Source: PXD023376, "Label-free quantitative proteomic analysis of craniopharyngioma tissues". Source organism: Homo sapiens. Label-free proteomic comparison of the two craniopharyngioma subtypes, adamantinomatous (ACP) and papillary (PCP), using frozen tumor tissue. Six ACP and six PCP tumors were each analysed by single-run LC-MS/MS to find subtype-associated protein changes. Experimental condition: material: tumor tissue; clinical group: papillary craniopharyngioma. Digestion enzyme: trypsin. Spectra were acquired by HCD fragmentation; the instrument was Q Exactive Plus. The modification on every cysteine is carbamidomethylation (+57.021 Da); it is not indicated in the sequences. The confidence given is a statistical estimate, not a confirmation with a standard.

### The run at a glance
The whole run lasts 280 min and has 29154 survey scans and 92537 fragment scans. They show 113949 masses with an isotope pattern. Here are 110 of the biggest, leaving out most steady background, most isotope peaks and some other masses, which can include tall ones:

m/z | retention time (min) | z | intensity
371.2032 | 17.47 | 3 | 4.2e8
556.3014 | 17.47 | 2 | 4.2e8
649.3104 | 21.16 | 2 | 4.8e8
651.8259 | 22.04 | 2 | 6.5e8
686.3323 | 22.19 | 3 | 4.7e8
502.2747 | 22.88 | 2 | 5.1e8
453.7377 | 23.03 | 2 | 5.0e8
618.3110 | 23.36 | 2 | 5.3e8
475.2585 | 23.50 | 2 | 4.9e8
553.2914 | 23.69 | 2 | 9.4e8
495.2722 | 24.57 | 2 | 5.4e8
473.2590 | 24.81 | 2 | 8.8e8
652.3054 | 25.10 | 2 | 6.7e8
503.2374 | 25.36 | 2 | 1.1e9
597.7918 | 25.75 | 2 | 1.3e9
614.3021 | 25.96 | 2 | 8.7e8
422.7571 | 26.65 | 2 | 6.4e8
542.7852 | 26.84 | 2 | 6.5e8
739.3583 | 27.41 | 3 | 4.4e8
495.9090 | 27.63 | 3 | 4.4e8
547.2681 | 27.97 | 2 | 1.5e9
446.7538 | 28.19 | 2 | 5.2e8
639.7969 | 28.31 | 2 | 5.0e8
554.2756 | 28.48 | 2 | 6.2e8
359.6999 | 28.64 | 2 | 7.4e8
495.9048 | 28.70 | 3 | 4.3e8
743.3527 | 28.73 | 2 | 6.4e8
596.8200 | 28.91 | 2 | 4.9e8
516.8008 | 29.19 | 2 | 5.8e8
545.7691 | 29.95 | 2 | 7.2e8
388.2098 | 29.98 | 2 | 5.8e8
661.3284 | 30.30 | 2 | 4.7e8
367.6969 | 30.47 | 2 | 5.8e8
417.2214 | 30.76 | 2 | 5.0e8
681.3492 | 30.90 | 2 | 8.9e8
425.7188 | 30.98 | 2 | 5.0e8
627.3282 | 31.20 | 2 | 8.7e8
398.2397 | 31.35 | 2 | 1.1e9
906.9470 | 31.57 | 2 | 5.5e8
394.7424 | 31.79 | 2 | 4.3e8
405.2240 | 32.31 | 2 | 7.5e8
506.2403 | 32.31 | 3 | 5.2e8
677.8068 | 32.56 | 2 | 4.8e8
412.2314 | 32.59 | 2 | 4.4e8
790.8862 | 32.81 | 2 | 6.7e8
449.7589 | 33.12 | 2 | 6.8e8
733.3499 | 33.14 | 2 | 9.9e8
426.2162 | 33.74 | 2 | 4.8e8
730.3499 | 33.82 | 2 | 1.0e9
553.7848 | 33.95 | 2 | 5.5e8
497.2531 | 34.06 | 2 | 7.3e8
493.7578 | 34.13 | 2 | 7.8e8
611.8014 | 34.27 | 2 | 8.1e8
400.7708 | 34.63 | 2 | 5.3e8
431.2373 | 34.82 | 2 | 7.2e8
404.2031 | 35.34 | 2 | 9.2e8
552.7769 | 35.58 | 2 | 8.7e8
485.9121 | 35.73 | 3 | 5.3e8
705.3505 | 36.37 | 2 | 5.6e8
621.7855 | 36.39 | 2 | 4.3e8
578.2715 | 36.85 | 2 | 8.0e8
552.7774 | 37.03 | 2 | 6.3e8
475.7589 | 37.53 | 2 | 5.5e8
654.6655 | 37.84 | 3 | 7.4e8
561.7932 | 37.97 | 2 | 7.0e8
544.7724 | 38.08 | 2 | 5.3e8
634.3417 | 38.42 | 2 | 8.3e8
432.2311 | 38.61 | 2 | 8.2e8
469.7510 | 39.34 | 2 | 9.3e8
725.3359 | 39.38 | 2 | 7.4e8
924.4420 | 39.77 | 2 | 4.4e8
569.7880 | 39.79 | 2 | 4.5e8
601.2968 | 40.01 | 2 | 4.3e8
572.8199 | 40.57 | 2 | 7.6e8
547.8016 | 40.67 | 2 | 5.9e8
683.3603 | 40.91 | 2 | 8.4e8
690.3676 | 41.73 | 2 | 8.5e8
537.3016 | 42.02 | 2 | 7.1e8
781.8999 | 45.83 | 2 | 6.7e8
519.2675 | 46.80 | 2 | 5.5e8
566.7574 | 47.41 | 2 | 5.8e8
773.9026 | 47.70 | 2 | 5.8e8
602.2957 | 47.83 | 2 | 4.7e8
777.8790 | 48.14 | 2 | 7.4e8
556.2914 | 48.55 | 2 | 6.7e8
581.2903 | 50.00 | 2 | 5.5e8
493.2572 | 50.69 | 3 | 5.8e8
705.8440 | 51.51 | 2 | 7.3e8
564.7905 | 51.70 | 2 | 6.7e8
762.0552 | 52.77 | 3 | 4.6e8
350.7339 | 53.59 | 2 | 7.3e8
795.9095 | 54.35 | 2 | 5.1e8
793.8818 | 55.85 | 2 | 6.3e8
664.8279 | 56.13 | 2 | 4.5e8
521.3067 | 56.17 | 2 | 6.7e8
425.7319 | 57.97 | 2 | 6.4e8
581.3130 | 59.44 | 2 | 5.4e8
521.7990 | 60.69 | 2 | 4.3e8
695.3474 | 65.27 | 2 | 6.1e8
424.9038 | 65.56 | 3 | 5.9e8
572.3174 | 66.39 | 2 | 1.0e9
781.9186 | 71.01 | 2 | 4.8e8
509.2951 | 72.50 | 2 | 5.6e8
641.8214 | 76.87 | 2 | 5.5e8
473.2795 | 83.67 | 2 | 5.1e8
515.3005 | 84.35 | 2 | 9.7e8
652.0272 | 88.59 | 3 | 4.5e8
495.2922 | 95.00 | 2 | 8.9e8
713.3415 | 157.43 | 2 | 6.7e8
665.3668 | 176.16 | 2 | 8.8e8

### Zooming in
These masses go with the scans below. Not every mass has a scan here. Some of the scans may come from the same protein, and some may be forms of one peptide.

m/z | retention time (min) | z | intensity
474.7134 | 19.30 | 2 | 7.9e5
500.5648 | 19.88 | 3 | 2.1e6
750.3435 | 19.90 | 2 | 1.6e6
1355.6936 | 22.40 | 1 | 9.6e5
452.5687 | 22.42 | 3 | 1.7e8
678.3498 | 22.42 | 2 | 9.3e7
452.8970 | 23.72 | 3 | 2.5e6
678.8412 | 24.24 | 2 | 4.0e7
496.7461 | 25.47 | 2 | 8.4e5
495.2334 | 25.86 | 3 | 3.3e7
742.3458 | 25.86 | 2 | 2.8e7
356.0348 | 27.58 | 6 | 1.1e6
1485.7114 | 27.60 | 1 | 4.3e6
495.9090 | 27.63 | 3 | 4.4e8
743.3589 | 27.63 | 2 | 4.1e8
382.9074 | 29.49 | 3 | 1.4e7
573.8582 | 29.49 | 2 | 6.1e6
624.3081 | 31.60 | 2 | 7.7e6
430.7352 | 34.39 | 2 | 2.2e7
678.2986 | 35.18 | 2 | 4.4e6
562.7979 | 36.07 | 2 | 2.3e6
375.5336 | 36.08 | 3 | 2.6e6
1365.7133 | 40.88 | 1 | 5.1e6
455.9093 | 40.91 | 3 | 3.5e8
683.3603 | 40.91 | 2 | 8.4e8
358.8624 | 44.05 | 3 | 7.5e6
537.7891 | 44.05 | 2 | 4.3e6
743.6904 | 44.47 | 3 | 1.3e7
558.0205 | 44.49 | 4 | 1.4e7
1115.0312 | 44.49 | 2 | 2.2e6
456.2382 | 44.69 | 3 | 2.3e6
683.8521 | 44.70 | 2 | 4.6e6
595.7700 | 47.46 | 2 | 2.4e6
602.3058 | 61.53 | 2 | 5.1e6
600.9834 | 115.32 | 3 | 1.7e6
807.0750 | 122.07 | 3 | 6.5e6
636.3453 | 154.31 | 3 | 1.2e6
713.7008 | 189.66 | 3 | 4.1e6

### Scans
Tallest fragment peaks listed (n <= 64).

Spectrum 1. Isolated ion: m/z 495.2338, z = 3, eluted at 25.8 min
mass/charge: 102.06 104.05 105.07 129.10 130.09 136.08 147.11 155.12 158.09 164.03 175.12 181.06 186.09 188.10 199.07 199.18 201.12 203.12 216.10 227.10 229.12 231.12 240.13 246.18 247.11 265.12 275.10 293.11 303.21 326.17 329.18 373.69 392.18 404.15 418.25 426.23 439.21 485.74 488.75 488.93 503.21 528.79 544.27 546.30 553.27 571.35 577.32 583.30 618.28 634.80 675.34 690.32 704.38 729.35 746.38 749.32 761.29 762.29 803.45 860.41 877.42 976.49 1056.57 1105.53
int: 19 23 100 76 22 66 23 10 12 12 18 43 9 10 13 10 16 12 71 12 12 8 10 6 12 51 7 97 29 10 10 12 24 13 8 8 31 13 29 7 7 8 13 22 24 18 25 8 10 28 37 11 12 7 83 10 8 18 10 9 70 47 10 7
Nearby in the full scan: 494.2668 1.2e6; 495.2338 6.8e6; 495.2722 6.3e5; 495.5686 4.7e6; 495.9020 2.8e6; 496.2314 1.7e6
Sequence: SQYEVMAEQN[+0.9840]RK [very strong, 98%]
Source protein: Keratin, type I cytoskeletal 19 (KRT19, P08727) (or a close relative)
Fragment assignments: 147.11 is y1, 303.21 is y2, 546.30 is y4, 675.34 is y5, 746.38 is y6, 373.69 is y6++, 877.42 is y7, 439.21 is y7++, 976.49 is y8, 488.75 is y8++, 1105.53 is y9, 553.27 is y9++, 634.80 is y10++, 216.10 is b2, 129.10 is y1-H2O, 130.09 is y1-NH3, 729.35 is y6-NH3, 544.27 is y9-H2O++, 690.32 is y11-NH3++, 199.07 is b2-NH3, 188.10 is a2, 201.12 is internal EV-CO, 203.12 is internal VM-CO, 229.12 is internal EV, 231.12 is internal VM, 265.12 is internal YE-CO, 275.10 is internal YE-H2O, 293.11 is internal YE, 392.18 is internal YEV, 102.06 is imm. E, 104.05 is imm. M, 136.08 is imm. Y

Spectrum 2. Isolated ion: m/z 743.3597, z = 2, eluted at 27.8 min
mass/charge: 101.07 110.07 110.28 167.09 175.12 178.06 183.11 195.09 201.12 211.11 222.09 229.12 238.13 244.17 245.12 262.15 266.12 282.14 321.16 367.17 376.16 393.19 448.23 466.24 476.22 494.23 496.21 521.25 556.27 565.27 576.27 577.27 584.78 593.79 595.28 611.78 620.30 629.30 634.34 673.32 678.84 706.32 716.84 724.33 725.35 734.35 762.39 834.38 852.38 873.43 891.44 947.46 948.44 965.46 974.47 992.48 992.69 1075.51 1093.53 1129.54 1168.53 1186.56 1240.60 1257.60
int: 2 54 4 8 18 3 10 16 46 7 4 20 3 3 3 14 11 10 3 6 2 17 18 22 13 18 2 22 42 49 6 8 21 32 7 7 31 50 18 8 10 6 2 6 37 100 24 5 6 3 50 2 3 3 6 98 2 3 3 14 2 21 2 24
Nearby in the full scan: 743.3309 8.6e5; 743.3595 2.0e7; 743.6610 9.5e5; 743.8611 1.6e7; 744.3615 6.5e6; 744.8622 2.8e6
Sequence: EVAGHTEQLQMSR [very strong, 99%]
Source protein: Keratin, type I cytoskeletal 19 (KRT19, P08727) (or a close relative)
Fragment assignments: 175.12 is y1, 262.15 is y2, 393.19 is y3, 521.25 is y4, 634.34 is y5, 762.39 is y6, 891.44 is y7, 992.48 is y8, 1129.54 is y9, 565.27 is y9++, 1186.56 is y10, 593.79 is y10++, 1257.60 is y11, 629.30 is y11++, 678.84 is y12++, 229.12 is b2, 494.23 is b5, 595.28 is b6, 724.33 is b7, 852.38 is b8, 965.46 is b9, 1093.53 is b10, 245.12 is y2-NH3, 376.16 is y3-NH3, 873.43 is y7-H2O, 974.47 is y8-H2O, 556.27 is y9-H2O++, 584.78 is y10-H2O++, 620.30 is y11-H2O++, 211.11 is b2-H2O, 282.14 is b3-H2O, 476.22 is b5-H2O, 577.27 is b6-H2O, 706.32 is b7-H2O, 834.38 is b8-H2O, 947.46 is b9-H2O, 948.44 is b9-NH3, 1075.51 is b10-H2O, 201.12 is a2, 466.24 is a5, 734.35 is precursor-H2O++, 167.09 is internal GH-CO, 195.09 is internal GH, 266.12 is internal AGH, 367.17 is internal AGHT, 496.21 is internal HTEQ, 101.07 is imm. Q, 110.07 is imm. H

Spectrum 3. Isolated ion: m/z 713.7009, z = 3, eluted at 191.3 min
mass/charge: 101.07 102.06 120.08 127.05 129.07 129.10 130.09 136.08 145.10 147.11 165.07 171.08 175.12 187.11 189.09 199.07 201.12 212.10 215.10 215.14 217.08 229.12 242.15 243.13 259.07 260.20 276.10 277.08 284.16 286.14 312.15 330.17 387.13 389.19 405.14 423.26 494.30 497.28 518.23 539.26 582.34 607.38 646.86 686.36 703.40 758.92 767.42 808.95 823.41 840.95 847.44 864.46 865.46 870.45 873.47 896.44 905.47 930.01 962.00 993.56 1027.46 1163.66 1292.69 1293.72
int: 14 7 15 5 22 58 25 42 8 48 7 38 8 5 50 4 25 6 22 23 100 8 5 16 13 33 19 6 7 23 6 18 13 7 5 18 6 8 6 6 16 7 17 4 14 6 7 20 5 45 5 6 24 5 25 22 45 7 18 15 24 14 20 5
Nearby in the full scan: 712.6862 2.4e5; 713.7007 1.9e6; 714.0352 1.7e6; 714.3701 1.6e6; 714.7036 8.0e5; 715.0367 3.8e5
Sequence: TDLEM[+15.9949]QIEGLKEELAYLK [very strong, 99%]
Source protein: Keratin, type I cytoskeletal 19 (KRT19, P08727) (or a close relative)
Fragment assignments: 147.11 is y1, 260.20 is y2, 423.26 is y3, 494.30 is y4, 607.38 is y5, 865.46 is y7, 993.56 is y8, 497.28 is y8++, 1163.66 is y10, 582.34 is y10++, 1292.69 is y11, 646.86 is y11++, 703.40 is y12++, 767.42 is y13++, 840.95 is y14++, 905.47 is y15++, 962.00 is y16++, 217.08 is b2, 330.17 is b3, 129.10 is y1-H2O, 130.09 is y1-NH3, 758.92 is y13-NH3++, 808.95 is y14-CH4SO++, 873.47 is y15-CH4SO++, 930.01 is y16-CH4SO++, 199.07 is b2-H2O, 312.15 is b3-H2O, 189.09 is a2, 201.12 is internal DL-CO, 215.14 is internal LE-CO, 229.12 is internal DL, 242.15 is internal QI, 243.13 is internal LE, 259.07 is internal EM[+15.9949]-H2O, 276.10 is internal M[+15.9949]Q, 277.08 is internal EM[+15.9949], 387.13 is internal EM[+15.9949]Q-H2O, 389.19 is internal M[+15.9949]QI, 405.14 is internal EM[+15.9949]Q, 518.23 is internal LEM[+15.9949]Q, 101.07 is imm. Q, 102.06 is imm. E, 136.08 is imm. Y

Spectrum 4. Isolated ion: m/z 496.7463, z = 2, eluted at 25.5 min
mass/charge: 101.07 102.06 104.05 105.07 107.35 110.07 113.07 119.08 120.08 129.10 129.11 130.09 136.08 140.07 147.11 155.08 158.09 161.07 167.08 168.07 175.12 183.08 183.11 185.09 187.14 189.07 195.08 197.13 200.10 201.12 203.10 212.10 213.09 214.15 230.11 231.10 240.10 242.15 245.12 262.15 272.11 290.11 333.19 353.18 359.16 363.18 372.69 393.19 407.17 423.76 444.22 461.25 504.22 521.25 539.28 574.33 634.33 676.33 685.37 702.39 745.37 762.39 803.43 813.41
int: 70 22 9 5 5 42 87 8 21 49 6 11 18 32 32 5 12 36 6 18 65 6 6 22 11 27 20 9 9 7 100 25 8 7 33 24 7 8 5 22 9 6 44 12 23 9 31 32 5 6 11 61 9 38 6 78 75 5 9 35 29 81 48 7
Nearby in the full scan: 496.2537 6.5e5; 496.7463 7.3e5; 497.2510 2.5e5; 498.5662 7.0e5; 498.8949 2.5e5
Against scan 2, the neutral mass is about 493.23 Da lighter. Recurring here: that scan's y1, y2, y3, y4, y5 and y6. Shifted by that mass: that scan's b7 to 231.10 (b2 here), b8 to 359.16 (b3 here).
Sequence: TEQLQMSR [very strong, 99%]
Source protein: Keratin, type I cytoskeletal 19 (KRT19, P08727) (or a close relative)
Fragment assignments: 175.12 is y1, 262.15 is y2, 393.19 is y3, 521.25 is y4, 634.33 is y5, 762.39 is y6, 231.10 is b2, 359.16 is b3, 158.09 is y1-NH3, 245.12 is y2-NH3, 504.22 is y4-NH3, 745.37 is y6-NH3, 372.69 is y6-H2O++, 213.09 is b2-H2O, 203.10 is a2, 101.07 is imm. Q, 102.06 is imm. E, 104.05 is imm. M, 129.11 is imm. R

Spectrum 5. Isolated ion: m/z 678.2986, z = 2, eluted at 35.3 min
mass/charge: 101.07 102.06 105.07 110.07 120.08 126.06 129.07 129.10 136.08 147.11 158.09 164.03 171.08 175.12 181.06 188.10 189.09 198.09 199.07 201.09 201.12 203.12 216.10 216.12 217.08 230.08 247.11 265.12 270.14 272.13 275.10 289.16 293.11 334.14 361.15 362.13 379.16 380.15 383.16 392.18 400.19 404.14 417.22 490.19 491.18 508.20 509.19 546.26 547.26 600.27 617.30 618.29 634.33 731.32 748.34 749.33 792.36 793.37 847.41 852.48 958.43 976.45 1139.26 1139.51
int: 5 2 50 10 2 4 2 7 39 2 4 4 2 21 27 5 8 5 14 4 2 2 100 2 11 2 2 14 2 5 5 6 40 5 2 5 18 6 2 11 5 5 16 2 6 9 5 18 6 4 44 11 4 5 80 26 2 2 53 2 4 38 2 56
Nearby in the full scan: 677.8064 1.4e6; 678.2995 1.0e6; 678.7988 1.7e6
Sequence: SQYEVMAEQNR picked at isotope +1 [strong, 90%]
Source protein: Keratin, type I cytoskeletal 19 (KRT19, P08727) (or a close relative)
Fragment assignments: 175.12 is y1, 289.16 is y2, 417.22 is y3, 546.26 is y4, 617.30 is y5, 748.34 is y6, 847.41 is y7, 976.45 is y8, 1139.51 is y9, 216.10 is b2, 379.16 is b3, 508.20 is b4, 158.09 is y1-NH3, 272.13 is y2-NH3, 400.19 is y3-NH3, 600.27 is y5-NH3, 731.32 is y6-NH3, 958.43 is y8-H2O, 198.09 is b2-H2O, 199.07 is b2-NH3, 361.15 is b3-H2O, 362.13 is b3-NH3, 490.19 is b4-H2O, 491.18 is b4-NH3, 188.10 is a2, 201.09 is internal AE, 265.12 is internal YE-CO, 275.10 is internal YE-H2O, 293.11 is internal YE, 392.18 is internal YEV, 101.07 is imm. Q, 102.06 is imm. E, 136.08 is imm. Y

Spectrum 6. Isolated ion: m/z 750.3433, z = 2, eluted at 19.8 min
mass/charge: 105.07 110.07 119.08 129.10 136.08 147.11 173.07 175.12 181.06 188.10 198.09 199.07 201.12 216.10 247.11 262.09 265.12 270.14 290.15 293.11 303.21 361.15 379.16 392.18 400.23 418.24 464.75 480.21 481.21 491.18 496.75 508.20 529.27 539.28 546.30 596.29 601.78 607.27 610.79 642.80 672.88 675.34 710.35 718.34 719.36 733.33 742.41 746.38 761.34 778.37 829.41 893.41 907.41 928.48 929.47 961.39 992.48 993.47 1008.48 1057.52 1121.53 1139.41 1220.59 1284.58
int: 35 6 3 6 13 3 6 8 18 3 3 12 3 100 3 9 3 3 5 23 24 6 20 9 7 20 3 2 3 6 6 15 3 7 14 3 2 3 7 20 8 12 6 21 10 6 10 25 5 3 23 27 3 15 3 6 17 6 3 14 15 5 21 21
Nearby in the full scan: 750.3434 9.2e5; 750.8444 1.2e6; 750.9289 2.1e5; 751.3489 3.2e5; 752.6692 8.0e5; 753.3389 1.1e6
Against scan 1, the neutral mass is about 15.99 Da heavier. Recurring here: that scan's b2, y1, y2, y4, y5 and y6. Shifted by that mass, divided by the ion's charge: that scan's y7 to 893.41, y8 to 992.48, y8++ to 496.75, y9 to 1121.53, y10++ to 642.80.
Sequence: SQYEVM[+15.9949]AEQN[+0.9840]RK [very strong, 98%]
Source protein: Keratin, type I cytoskeletal 19 (KRT19, P08727) (or a close relative)
Fragment assignments: 147.11 is y1, 303.21 is y2, 418.24 is y3, 546.30 is y4, 675.34 is y5, 746.38 is y6, 893.41 is y7, 992.48 is y8, 496.75 is y8++, 1121.53 is y9, 1284.58 is y10, 642.80 is y10++, 216.10 is b2, 379.16 is b3, 508.20 is b4, 607.27 is b5, 129.10 is y1-H2O, 400.23 is y3-H2O, 529.27 is y4-NH3, 829.41 is y7-CH4SO, 928.48 is y8-CH4SO, 464.75 is y8-CH4SO++, 1057.52 is y9-CH4SO, 1220.59 is y10-CH4SO, 610.79 is y10-CH4SO++, 198.09 is b2-H2O, 199.07 is b2-NH3, 361.15 is b3-H2O, 491.18 is b4-NH3, 761.34 is b7-CH4SO, 188.10 is a2, 480.21 is a4, 718.34 is precursor-CH4SO++, 247.11 is internal VM[+15.9949], 265.12 is internal YE-CO, 293.11 is internal YE, 392.18 is internal YEV, 136.08 is imm. Y

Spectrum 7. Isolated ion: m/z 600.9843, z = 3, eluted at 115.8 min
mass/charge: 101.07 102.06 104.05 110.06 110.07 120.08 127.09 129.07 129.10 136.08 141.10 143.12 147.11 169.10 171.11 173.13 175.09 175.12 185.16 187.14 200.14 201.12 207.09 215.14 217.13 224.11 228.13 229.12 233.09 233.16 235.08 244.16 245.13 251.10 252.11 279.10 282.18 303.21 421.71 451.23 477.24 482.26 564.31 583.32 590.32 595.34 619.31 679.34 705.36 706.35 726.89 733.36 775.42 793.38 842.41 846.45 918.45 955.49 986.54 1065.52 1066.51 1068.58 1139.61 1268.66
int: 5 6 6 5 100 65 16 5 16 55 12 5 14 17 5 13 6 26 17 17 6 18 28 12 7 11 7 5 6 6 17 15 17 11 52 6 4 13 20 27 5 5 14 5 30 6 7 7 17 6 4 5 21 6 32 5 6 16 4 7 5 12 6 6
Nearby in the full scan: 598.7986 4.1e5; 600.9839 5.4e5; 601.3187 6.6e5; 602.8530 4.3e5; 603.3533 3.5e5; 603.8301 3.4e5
Sequence: HNPAIEALLHDLSSQR [very strong, 99%]
Source protein: Extracellular serine/threonine protein kinase FAM20C (FAM20C, Q8IXL6)
Fragment assignments: 175.12 is y1, 477.24 is y4, 590.32 is y5, 705.36 is y6, 842.41 is y7, 421.71 is y7++, 955.49 is y8, 1068.58 is y9, 1139.61 is y10, 1268.66 is y11, 726.89 is y13++, 775.42 is y14++, 252.11 is b2, 733.36 is b7, 846.45 is b8, 235.08 is b2-NH3, 224.11 is a2, 141.10 is internal PA-CO, 169.10 is internal PA, 173.13 is internal LS-CO, 201.12 is internal LS, 229.12 is internal DL, 282.18 is internal PAI, 482.26 is internal PAIEA, 595.34 is internal PAIEAL, 101.07 is imm. Q, 102.06 is imm. E, 110.07 is imm. H

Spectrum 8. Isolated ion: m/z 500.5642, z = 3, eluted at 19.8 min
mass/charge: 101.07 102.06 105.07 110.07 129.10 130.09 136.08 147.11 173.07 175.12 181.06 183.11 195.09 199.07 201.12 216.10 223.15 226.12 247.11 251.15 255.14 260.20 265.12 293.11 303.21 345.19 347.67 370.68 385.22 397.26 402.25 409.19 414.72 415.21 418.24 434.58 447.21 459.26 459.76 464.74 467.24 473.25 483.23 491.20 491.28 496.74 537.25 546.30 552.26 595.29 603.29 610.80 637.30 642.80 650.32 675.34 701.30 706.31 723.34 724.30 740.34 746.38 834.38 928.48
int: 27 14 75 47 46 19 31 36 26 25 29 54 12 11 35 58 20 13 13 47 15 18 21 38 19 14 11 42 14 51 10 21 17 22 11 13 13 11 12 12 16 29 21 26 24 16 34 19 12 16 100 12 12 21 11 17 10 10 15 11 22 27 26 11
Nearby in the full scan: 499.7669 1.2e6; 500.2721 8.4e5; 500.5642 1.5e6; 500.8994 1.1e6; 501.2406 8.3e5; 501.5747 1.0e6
Same neutral mass as scan 6, at another charge and at about the same time. Shared peaks include that scan's y1, y2, y3, y4, y5, y6, y8++ and y10++.
Sequence: SQYEVM[+15.9949]AEQN[+0.9840]RK [very strong, 99%]
Source protein: Keratin, type I cytoskeletal 19 (KRT19, P08727) (or a close relative)
Fragment assignments: 147.11 is y1, 303.21 is y2, 418.24 is y3, 546.30 is y4, 675.34 is y5, 746.38 is y6, 447.21 is y7++, 496.74 is y8++, 642.80 is y10++, 216.10 is b2, 129.10 is y1-H2O, 130.09 is y1-NH3, 415.21 is y7-CH4SO++, 928.48 is y8-CH4SO, 464.74 is y8-CH4SO++, 552.26 is y9-H2O++, 610.80 is y10-CH4SO++, 199.07 is b2-NH3, 101.07 is imm. Q, 102.06 is imm. E, 136.08 is imm. Y

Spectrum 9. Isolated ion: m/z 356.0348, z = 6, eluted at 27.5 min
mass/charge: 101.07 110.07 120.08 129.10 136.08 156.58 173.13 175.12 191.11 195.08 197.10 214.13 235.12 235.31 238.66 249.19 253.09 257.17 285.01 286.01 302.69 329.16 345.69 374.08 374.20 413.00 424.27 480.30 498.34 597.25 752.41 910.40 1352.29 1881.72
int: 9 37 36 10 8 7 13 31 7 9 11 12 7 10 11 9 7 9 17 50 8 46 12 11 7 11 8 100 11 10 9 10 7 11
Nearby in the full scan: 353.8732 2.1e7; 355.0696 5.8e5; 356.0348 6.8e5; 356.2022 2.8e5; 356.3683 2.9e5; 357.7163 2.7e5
Sequence: GRDPGALRPHDPAHRPLLR [strong, 90%]
Source protein: Extracellular serine/threonine protein kinase FAM20C (FAM20C, Q8IXL6)
Fragment assignments: 175.12 is y1, 498.34 is y4, 480.30 is y8++, 214.13 is b2, 329.16 is b3, 197.10 is b2-NH3, 235.12 is internal PH, 253.09 is internal HD, 110.07 is imm. H

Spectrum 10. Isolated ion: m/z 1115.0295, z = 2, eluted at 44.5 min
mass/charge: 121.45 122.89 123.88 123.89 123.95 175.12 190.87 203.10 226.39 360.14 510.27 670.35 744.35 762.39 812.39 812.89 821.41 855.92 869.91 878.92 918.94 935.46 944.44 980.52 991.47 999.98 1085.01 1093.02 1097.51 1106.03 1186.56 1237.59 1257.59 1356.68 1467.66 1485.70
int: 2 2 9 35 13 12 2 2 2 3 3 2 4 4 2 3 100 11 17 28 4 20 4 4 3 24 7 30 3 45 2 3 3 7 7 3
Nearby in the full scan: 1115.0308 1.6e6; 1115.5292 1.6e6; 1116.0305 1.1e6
Relative to scan 2, this peptide measures about 743.34 Da heavier. Shared peaks include scan 2's y1, y6, y10 and y11. Moved by the same mass: that scan's b5 to 1237.59 (b11 here), b7 to 1467.66 (b13 here).
Sequence: TEELN[+0.9840]REVAGHTEQLQMSR [very strong, 99%]
Source protein: Keratin, type I cytoskeletal 19 (KRT19, P08727) (or a close relative)
Fragment assignments: 175.12 is y1, 762.39 is y6, 1186.56 is y10, 1257.59 is y11, 1485.70 is y13, 821.41 is y14++, 878.92 is y15++, 935.46 is y16++, 999.98 is y17++, 360.14 is b3, 744.35 is b6, 1237.59 is b11, 1467.66 is b13, 918.94 is b16++, 812.39 is y14-H2O++, 812.89 is y14-NH3++, 869.91 is y15-H2O++, 991.47 is y17-NH3++, 203.10 is a2, 1106.03 is precursor-H2O++

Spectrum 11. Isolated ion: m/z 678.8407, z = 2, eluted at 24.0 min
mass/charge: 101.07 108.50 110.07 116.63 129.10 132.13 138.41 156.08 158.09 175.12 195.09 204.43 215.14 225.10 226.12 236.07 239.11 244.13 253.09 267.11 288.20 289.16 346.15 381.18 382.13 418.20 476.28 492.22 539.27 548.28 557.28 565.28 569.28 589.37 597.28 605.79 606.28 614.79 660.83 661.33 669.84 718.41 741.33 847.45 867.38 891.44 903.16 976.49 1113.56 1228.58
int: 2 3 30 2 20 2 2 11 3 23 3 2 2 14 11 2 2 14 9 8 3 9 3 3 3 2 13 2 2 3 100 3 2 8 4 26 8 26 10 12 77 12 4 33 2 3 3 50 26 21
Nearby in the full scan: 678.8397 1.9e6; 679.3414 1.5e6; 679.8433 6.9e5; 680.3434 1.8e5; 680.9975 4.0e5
Sequence: KN[+0.9840]HEEEISTLR [very strong, 99%]
Source protein: Keratin, type I cytoskeletal 19 (KRT19, P08727) (or a close relative)
Fragment assignments: 175.12 is y1, 288.20 is y2, 476.28 is y4, 589.37 is y5, 718.41 is y6, 847.45 is y7, 976.49 is y8, 1113.56 is y9, 557.28 is y9++, 1228.58 is y10, 614.79 is y10++, 244.13 is b2, 158.09 is y1-NH3, 548.28 is y9-H2O++, 605.79 is y10-H2O++, 606.28 is y10-NH3++, 226.12 is b2-H2O, 492.22 is b4-H2O, 669.84 is precursor-H2O++, 215.14 is internal TL, 225.10 is internal N[+0.9840]H-CO, 239.11 is internal HE-CO, 253.09 is internal N[+0.9840]H, 267.11 is internal HE, 382.13 is internal N[+0.9840]HE, 110.07 is imm. H

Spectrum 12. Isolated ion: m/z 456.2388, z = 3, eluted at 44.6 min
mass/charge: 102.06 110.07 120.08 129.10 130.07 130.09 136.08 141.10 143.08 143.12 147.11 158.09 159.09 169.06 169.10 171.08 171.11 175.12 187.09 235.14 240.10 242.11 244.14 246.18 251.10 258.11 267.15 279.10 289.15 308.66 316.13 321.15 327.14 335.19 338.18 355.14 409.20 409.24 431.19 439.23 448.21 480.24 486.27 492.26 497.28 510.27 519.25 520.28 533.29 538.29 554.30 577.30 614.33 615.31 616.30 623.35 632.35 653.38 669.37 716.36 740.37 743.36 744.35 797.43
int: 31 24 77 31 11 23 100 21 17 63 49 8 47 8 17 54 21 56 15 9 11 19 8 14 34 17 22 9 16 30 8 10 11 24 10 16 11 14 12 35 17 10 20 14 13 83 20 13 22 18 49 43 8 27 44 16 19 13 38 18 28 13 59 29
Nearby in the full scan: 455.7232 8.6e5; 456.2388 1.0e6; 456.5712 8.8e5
Sequence: SRLEQ[+0.9840]EIATYR [strong, 85%]; alternatively SRLEQEIATYR picked at isotope +1 [very weak, 10%]
Source protein: Keratin, type I cytoskeletal 19 (KRT19, P08727) (or a close relative)
Fragment assignments (top candidate): 175.12 is y1, 338.18 is y2, 439.23 is y3, 510.27 is y4, 623.35 is y5, 244.14 is b2, 486.27 is b4, 615.31 is b5, 744.35 is b6, 158.09 is y1-NH3, 321.15 is y2-NH3, 492.26 is y4-H2O, 716.36 is a6, 102.06 is imm. E, 136.08 is imm. Y

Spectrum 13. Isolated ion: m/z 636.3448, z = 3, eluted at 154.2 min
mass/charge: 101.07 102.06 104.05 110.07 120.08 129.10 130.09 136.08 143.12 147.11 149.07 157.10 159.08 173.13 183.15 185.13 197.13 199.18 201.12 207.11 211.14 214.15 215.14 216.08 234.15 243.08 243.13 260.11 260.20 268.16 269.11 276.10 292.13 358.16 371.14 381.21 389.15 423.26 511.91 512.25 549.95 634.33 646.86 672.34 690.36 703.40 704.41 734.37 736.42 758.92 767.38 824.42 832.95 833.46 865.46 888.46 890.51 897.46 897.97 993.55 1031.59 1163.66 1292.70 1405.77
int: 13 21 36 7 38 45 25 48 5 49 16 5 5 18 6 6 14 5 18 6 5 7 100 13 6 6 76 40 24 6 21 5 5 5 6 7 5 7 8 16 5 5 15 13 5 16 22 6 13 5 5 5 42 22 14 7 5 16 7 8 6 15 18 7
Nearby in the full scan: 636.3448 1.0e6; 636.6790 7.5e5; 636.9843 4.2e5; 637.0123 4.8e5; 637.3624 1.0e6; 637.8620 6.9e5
Against scan 3, the neutral mass is about 232.07 Da lighter. Recurring here: that scan's y2, y3, y7, y8, y10, y11, y11++ and y12++.
Sequence: LEMQIEGLKEELAYLK [very strong, 99%]
Source protein: Keratin, type I cytoskeletal 19 (KRT19, P08727) (or a close relative)
Fragment assignments: 147.11 is y1, 260.20 is y2, 423.26 is y3, 736.42 is y6, 865.46 is y7, 993.55 is y8, 1163.66 is y10, 1292.70 is y11, 646.86 is y11++, 1405.77 is y12, 703.40 is y12++, 832.95 is y14++, 897.46 is y15++, 243.13 is b2, 824.42 is b14++, 129.10 is y1-H2O, 130.09 is y1-NH3, 758.92 is y13-NH3++, 888.46 is y15-H2O++, 734.37 is b13-NH3++, 215.14 is a2, 185.13 is internal LA, 260.11 is internal MQ, 371.14 is internal EMQ-H2O, 389.15 is internal EMQ, 101.07 is imm. Q, 102.06 is imm. E, 104.05 is imm. M, 136.08 is imm. Y

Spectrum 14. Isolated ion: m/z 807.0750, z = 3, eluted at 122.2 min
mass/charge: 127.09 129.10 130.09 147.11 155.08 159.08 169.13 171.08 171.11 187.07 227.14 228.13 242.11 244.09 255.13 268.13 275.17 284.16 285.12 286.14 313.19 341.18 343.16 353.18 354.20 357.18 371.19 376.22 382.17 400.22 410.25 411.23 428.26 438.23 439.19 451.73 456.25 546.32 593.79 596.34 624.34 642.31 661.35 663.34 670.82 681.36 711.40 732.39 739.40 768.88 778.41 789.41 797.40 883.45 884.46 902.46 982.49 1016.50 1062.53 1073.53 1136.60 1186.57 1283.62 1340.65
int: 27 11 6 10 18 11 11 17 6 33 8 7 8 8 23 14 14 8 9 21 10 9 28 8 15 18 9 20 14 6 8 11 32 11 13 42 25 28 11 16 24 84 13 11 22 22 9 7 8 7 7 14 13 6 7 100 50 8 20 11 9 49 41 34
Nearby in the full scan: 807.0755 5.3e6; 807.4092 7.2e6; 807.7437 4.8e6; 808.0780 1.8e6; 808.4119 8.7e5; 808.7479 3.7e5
Sequence: none found

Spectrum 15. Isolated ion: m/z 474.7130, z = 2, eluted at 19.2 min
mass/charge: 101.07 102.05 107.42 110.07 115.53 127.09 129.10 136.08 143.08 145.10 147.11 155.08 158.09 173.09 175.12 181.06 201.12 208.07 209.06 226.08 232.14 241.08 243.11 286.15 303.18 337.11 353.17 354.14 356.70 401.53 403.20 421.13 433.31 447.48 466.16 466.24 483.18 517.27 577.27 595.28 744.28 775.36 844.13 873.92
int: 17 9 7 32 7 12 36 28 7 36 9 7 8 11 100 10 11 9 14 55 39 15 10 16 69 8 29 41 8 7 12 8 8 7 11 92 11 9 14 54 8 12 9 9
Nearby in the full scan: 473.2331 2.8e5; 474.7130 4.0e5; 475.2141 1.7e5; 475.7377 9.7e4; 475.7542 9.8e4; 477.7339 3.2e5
Sequence: [-17.0265]-QNQEYQR [very strong, 99%]
Source protein: Keratin, type I cytoskeletal 19 (KRT19, P08727) (or a close relative)
Fragment assignments: 175.12 is y1, 303.18 is y2, 466.24 is y3, 595.28 is y4, 226.08 is b2, 354.14 is b3, 483.18 is b4, 158.09 is y1-NH3, 286.15 is y2-NH3, 577.27 is y4-H2O, 353.17 is y5-H2O++, 208.07 is b2-H2O, 209.06 is b2-NH3, 337.11 is b3-NH3, 243.11 is internal NQ, 101.07 is imm. Q, 102.05 is imm. E, 136.08 is imm. Y

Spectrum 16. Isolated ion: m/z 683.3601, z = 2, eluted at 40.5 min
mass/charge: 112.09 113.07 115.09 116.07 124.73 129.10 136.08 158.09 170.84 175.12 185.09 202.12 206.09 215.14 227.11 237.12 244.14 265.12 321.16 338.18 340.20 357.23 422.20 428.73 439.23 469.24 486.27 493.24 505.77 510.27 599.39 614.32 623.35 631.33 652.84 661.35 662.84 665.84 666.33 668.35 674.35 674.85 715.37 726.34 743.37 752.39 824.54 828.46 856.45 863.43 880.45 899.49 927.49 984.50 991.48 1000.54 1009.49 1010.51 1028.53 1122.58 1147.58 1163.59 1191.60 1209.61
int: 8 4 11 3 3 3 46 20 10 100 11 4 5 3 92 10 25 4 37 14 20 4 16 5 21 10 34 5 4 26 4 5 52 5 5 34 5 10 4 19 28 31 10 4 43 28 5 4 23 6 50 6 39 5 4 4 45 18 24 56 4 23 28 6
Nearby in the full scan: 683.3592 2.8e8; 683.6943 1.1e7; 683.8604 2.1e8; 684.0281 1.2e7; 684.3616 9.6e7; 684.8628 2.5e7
Compared with scan 12, this peptide measures about 0.99 Da lighter. Shared peaks include that scan's b2, b4, y1, y2, y3, y4 and y5. Shifted by that mass: scan 12's b5 to 614.32, b6 to 743.37.
Sequence: SRLEQEIATYR [very strong, 99%]
Source protein: Keratin, type I cytoskeletal 19 (KRT19, P08727) (or a close relative)
Fragment assignments: 175.12 is y1, 338.18 is y2, 439.23 is y3, 510.27 is y4, 623.35 is y5, 752.39 is y6, 880.45 is y7, 1009.49 is y8, 1122.58 is y9, 244.14 is b2, 357.23 is b3, 486.27 is b4, 614.32 is b5, 743.37 is b6, 856.45 is b7, 428.73 is b7++, 927.49 is b8, 1028.53 is b9, 1191.60 is b10, 158.09 is y1-NH3, 321.16 is y2-NH3, 422.20 is y3-NH3, 493.24 is y4-NH3, 863.43 is y7-NH3, 991.48 is y8-H2O, 631.33 is y10-NH3++, 227.11 is b2-NH3, 340.20 is b3-NH3, 469.24 is b4-NH3, 726.34 is b6-NH3, 505.77 is b9-H2O++, 715.37 is a6, 828.46 is a7, 899.49 is a8, 1000.54 is a9, 674.35 is precursor-H2O++, 674.85 is precursor-NH3++, 237.12 is internal TY-CO, 265.12 is internal TY, 112.09 is imm. R-NH3, 136.08 is imm. Y

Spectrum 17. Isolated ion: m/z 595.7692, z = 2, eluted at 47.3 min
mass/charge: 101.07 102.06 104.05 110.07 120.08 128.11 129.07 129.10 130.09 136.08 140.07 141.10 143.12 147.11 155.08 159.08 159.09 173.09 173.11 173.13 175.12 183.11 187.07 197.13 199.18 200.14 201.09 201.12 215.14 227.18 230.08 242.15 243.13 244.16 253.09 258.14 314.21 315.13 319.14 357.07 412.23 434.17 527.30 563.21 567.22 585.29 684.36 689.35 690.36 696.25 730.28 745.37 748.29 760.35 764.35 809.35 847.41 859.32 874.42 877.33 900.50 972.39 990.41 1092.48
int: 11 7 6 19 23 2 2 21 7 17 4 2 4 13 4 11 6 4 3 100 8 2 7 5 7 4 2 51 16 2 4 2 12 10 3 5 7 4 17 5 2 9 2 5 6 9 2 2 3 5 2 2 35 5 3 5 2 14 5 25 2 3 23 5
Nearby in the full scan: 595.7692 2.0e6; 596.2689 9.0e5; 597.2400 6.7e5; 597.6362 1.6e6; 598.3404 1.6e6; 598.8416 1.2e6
Sequence: SLLEGQEDHY [very strong, 99%]
Source protein: Keratin, type I cytoskeletal 19 (KRT19, P08727) (or a close relative)
Fragment assignments: 319.14 is y2, 434.17 is y3, 563.21 is y4, 748.29 is y6, 877.33 is y7, 990.41 is y8, 201.12 is b2, 314.21 is b3, 730.28 is y6-H2O, 859.32 is y7-H2O, 183.11 is b2-H2O, 173.13 is a2, 159.08 is internal EG-CO, 187.07 is internal EG, 199.18 is internal LL-CO, 215.14 is internal LE-CO, 227.18 is internal LL, 243.13 is internal LE, 253.09 is internal DH, 315.13 is internal EGQ, 101.07 is imm. Q, 102.06 is imm. E, 110.07 is imm. H, 136.08 is imm. Y

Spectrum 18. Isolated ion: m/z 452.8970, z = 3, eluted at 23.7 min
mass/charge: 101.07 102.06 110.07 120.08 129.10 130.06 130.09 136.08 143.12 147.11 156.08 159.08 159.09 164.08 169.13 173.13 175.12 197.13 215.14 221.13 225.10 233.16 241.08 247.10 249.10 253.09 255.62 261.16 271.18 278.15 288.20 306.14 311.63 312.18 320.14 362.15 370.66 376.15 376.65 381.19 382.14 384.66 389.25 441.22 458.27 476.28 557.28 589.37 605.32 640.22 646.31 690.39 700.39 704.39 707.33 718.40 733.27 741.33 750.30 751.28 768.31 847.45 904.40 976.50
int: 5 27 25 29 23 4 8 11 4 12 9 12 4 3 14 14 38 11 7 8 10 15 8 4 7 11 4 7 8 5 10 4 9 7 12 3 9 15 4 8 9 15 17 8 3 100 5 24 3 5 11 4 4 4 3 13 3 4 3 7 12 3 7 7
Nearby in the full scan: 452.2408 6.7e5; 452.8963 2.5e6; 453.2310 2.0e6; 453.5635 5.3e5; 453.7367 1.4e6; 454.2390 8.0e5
Same neutral mass as scan 11, in a different charge state and at about the same time. Recurring here: scan 11's y1, y2, y4, y5, y7, y8 and y9++.
Sequence: KN[+0.9840]HEEEISTLR [very strong, 99%]
Source protein: Keratin, type I cytoskeletal 19 (KRT19, P08727) (or a close relative)
Fragment assignments: 175.12 is y1, 288.20 is y2, 389.25 is y3, 476.28 is y4, 589.37 is y5, 847.45 is y7, 976.50 is y8, 557.28 is y9++, 381.19 is b3, 255.62 is b4++, 320.14 is b5++, 768.31 is b6, 384.66 is b6++, 271.18 is y2-NH3, 458.27 is y4-H2O, 700.39 is y6-H2O, 247.10 is b4-NH3++, 311.63 is b5-NH3++, 750.30 is b6-H2O, 751.28 is b6-NH3, 376.15 is b6-NH3++, 197.13 is internal TL-H2O, 215.14 is internal TL, 225.10 is internal N[+0.9840]H-CO, 253.09 is internal N[+0.9840]H, 382.14 is internal N[+0.9840]HE, 102.06 is imm. E, 110.07 is imm. H

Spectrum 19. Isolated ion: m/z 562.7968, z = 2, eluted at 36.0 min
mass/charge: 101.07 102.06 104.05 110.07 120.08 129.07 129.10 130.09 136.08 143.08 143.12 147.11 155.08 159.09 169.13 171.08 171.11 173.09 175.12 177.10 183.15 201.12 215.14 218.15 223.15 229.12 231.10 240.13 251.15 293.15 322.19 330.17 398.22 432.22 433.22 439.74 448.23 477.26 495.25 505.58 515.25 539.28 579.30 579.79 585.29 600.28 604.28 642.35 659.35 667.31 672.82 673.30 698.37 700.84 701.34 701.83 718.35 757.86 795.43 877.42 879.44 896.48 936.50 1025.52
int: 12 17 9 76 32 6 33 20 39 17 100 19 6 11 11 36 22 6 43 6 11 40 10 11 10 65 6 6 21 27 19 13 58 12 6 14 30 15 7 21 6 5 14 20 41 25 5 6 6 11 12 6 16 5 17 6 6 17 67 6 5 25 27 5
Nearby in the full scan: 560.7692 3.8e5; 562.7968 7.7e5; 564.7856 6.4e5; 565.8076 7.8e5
Sequence: VETPLHMAAR [very strong, 99%]
Source protein: Ankyrin-1 (ANK1, P16157)
Fragment assignments: 175.12 is y1, 448.23 is y4, 585.29 is y5, 293.15 is y5++, 795.43 is y7, 398.22 is y7++, 896.48 is y8, 1025.52 is y9, 229.12 is b2, 330.17 is b3, 879.44 is b8, 439.74 is y8-H2O++, 659.35 is b6-H2O, 201.12 is a2, 143.08 is internal AA, 223.15 is internal LH-CO, 231.10 is internal ET, 251.15 is internal LH, 102.06 is imm. E, 104.05 is imm. M, 110.07 is imm. H

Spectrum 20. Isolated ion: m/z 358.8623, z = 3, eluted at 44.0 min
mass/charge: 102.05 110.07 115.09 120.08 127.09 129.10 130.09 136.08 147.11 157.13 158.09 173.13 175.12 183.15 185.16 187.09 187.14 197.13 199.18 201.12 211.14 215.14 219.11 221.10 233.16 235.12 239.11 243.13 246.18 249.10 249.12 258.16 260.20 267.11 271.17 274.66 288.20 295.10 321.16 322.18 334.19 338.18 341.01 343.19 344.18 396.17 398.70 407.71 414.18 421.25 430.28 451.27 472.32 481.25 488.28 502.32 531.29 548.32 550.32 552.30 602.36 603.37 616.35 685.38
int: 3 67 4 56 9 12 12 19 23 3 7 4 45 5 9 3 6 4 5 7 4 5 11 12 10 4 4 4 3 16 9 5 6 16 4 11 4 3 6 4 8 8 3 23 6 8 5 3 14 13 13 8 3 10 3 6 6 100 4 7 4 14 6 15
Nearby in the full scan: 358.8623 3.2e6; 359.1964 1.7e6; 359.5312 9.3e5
Sequence: LFEHPLYR [very strong, 99%]
Source protein: Extracellular serine/threonine protein kinase FAM20C (FAM20C, Q8IXL6)
Fragment assignments: 175.12 is y1, 338.18 is y2, 451.27 is y3, 548.32 is y4, 274.66 is y4++, 685.38 is y5, 343.19 is y5++, 481.25 is y7++, 158.09 is y1-NH3, 321.16 is y2-NH3, 531.29 is y4-NH3, 398.70 is y6-H2O++, 233.16 is a2, 183.15 is internal PL-CO, 211.14 is internal PL, 235.12 is internal HP, 239.11 is internal EH-CO, 249.10 is internal EH-H2O, 267.11 is internal EH, 396.17 is internal FEH-H2O, 414.18 is internal FEH, 102.05 is imm. E, 110.07 is imm. H, 120.08 is imm. F, 136.08 is imm. Y

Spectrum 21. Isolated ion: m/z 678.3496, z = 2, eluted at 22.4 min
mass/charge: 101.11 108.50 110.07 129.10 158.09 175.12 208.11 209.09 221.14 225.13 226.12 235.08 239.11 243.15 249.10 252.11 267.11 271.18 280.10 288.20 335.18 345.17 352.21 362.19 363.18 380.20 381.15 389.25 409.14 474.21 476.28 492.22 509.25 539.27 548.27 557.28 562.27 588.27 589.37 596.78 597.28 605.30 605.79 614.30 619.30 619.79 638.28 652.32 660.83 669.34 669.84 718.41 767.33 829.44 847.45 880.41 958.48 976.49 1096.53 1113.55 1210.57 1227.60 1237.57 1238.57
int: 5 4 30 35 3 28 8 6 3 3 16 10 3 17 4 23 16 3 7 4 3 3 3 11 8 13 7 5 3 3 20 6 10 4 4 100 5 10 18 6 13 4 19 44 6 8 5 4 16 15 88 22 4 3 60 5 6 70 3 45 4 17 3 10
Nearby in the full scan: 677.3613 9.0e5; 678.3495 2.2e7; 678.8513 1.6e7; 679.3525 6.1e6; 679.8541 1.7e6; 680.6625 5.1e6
Relative to scan 11, the neutral mass is about 0.98 Da lighter. Recurring here: that scan's y2, y4, y5, y6, y7, y8, y9 and y9++. Moved by the same mass, divided by the ion's charge: scan 11's b2 to 243.15, y10 to 1227.60, y10++ to 614.30.
Sequence: KNHEEEISTLR [very strong, 99%]
Source protein: Keratin, type I cytoskeletal 19 (KRT19, P08727) (or a close relative)
Fragment assignments: 175.12 is y1, 288.20 is y2, 389.25 is y3, 476.28 is y4, 589.37 is y5, 718.41 is y6, 847.45 is y7, 976.49 is y8, 1113.55 is y9, 557.28 is y9++, 1227.60 is y10, 614.30 is y10++, 243.15 is b2, 380.20 is b3, 509.25 is b4, 638.28 is b5, 767.33 is b6, 880.41 is b7, 158.09 is y1-NH3, 271.18 is y2-NH3, 829.44 is y7-H2O, 958.48 is y8-H2O, 1096.53 is y9-NH3, 548.27 is y9-H2O++, 1210.57 is y10-NH3, 605.30 is y10-H2O++, 605.79 is y10-NH3++, 225.13 is b2-H2O, 226.12 is b2-NH3, 362.19 is b3-H2O, 363.18 is b3-NH3, 492.22 is b4-NH3, 101.11 is a1, 352.21 is a3, 669.34 is precursor-H2O++, 669.84 is precursor-NH3++, 239.11 is internal HE-CO, 249.10 is internal HE-H2O, 252.11 is internal NH, 267.11 is internal HE, 381.15 is internal NHE, 110.07 is imm. H

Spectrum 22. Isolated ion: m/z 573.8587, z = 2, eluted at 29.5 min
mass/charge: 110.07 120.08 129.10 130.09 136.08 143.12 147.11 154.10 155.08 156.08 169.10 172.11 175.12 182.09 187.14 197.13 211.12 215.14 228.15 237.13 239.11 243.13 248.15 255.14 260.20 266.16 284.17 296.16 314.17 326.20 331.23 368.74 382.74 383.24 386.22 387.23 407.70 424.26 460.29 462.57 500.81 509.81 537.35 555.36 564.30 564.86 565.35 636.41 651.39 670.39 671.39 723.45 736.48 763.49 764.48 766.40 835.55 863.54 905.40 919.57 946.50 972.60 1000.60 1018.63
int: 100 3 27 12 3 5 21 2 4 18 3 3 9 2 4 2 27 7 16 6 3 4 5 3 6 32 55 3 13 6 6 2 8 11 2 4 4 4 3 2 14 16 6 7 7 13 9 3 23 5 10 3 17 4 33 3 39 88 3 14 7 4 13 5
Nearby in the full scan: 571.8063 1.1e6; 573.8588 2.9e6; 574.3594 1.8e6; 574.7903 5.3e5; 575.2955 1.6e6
Sequence: ARPVINIVHK [very strong, 99%]
Source protein: Integrin alpha-3 (ITGA3, P26006)
Fragment assignments: 147.11 is y1, 284.17 is y2, 383.24 is y3, 723.45 is y6, 919.57 is y8, 460.29 is y8++, 228.15 is b2, 424.26 is b4, 537.35 is b5, 651.39 is b6, 326.20 is b6++, 764.48 is b7, 382.74 is b7++, 863.54 is b8, 1000.60 is b9, 500.81 is b9++, 129.10 is y1-H2O, 130.09 is y1-NH3, 266.16 is y2-H2O, 211.12 is b2-NH3, 736.48 is a7, 835.55 is a8, 972.60 is a9, 564.86 is precursor-H2O++, 197.13 is internal PV, 237.13 is internal VH, 636.41 is internal PVINIV, 110.07 is imm. H

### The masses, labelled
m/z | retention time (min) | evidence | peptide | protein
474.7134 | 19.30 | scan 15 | [-17.0265]-QNQEYQR | KRT19 (or a close relative)
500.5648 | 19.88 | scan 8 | SQYEVM[+15.9949]AEQN[+0.9840]RK | KRT19 (or a close relative)
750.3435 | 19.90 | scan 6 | SQYEVM[+15.9949]AEQN[+0.9840]RK | KRT19 (or a close relative)
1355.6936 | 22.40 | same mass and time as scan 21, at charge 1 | KNHEEEISTLR | KRT19 (or a close relative)
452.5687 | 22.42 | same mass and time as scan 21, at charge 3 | KNHEEEISTLR | KRT19 (or a close relative)
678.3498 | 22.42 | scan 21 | KNHEEEISTLR | KRT19 (or a close relative)
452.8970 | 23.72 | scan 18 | KN[+0.9840]HEEEISTLR | KRT19 (or a close relative)
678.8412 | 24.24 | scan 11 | KN[+0.9840]HEEEISTLR | KRT19 (or a close relative)
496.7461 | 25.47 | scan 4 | TEQLQMSR | KRT19 (or a close relative)
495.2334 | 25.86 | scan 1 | SQYEVMAEQN[+0.9840]RK | KRT19 (or a close relative)
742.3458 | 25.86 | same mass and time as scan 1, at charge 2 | SQYEVMAEQN[+0.9840]RK | KRT19 (or a close relative)
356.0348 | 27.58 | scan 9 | GRDPGALRPHDPAHRPLLR | FAM20C
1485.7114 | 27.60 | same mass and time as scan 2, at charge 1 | EVAGHTEQLQMSR | KRT19 (or a close relative)
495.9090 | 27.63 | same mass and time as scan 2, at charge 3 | EVAGHTEQLQMSR | KRT19 (or a close relative)
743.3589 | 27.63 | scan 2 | EVAGHTEQLQMSR | KRT19 (or a close relative)
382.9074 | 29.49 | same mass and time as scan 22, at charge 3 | ARPVINIVHK | ITGA3
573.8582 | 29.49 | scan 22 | ARPVINIVHK | ITGA3
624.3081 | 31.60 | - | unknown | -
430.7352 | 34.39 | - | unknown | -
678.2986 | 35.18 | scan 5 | SQYEVMAEQNR picked at isotope +1 | KRT19 (or a close relative)
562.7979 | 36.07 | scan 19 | VETPLHMAAR | ANK1
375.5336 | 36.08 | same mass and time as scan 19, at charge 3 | VETPLHMAAR | ANK1
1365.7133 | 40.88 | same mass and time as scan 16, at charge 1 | SRLEQEIATYR | KRT19 (or a close relative)
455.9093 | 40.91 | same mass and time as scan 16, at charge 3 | SRLEQEIATYR | KRT19 (or a close relative)
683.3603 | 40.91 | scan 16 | SRLEQEIATYR | KRT19 (or a close relative)
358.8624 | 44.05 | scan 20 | LFEHPLYR | FAM20C
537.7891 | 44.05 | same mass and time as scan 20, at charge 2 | LFEHPLYR | FAM20C
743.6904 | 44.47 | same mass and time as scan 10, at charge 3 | TEELN[+0.9840]REVAGHTEQLQMSR | KRT19 (or a close relative)
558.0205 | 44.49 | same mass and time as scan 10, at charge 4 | TEELN[+0.9840]REVAGHTEQLQMSR | KRT19 (or a close relative)
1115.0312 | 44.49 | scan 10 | TEELN[+0.9840]REVAGHTEQLQMSR | KRT19 (or a close relative)
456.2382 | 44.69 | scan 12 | SRLEQ[+0.9840]EIATYR | KRT19 (or a close relative)
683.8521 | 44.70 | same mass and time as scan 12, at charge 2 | SRLEQ[+0.9840]EIATYR | KRT19 (or a close relative)
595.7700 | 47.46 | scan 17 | SLLEGQEDHY | KRT19 (or a close relative)
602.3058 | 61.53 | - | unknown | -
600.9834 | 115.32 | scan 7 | HNPAIEALLHDLSSQR | FAM20C
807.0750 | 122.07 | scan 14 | unknown | -
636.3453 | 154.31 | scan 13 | LEMQIEGLKEELAYLK | KRT19 (or a close relative)
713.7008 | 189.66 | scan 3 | TDLEM[+15.9949]QIEGLKEELAYLK | KRT19 (or a close relative)

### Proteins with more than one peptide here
- Scans 1, 2, 3, 4, 5, 6, 8, 10, 11, 12, 13, 15, 16, 17, 18 and 21: 11 peptides of Keratin, type I cytoskeletal 19 (KRT19, P08727). These scans cover residues 198-226, 254-265, 275-293, 359-365 and 371-391 of its 400 residues.
- Scans 7, 9 and 20: 3 peptides of Extracellular serine/threonine protein kinase FAM20C (FAM20C, Q8IXL6). These scans cover residues 123-141, 164-171 and 242-257 of its 584 residues.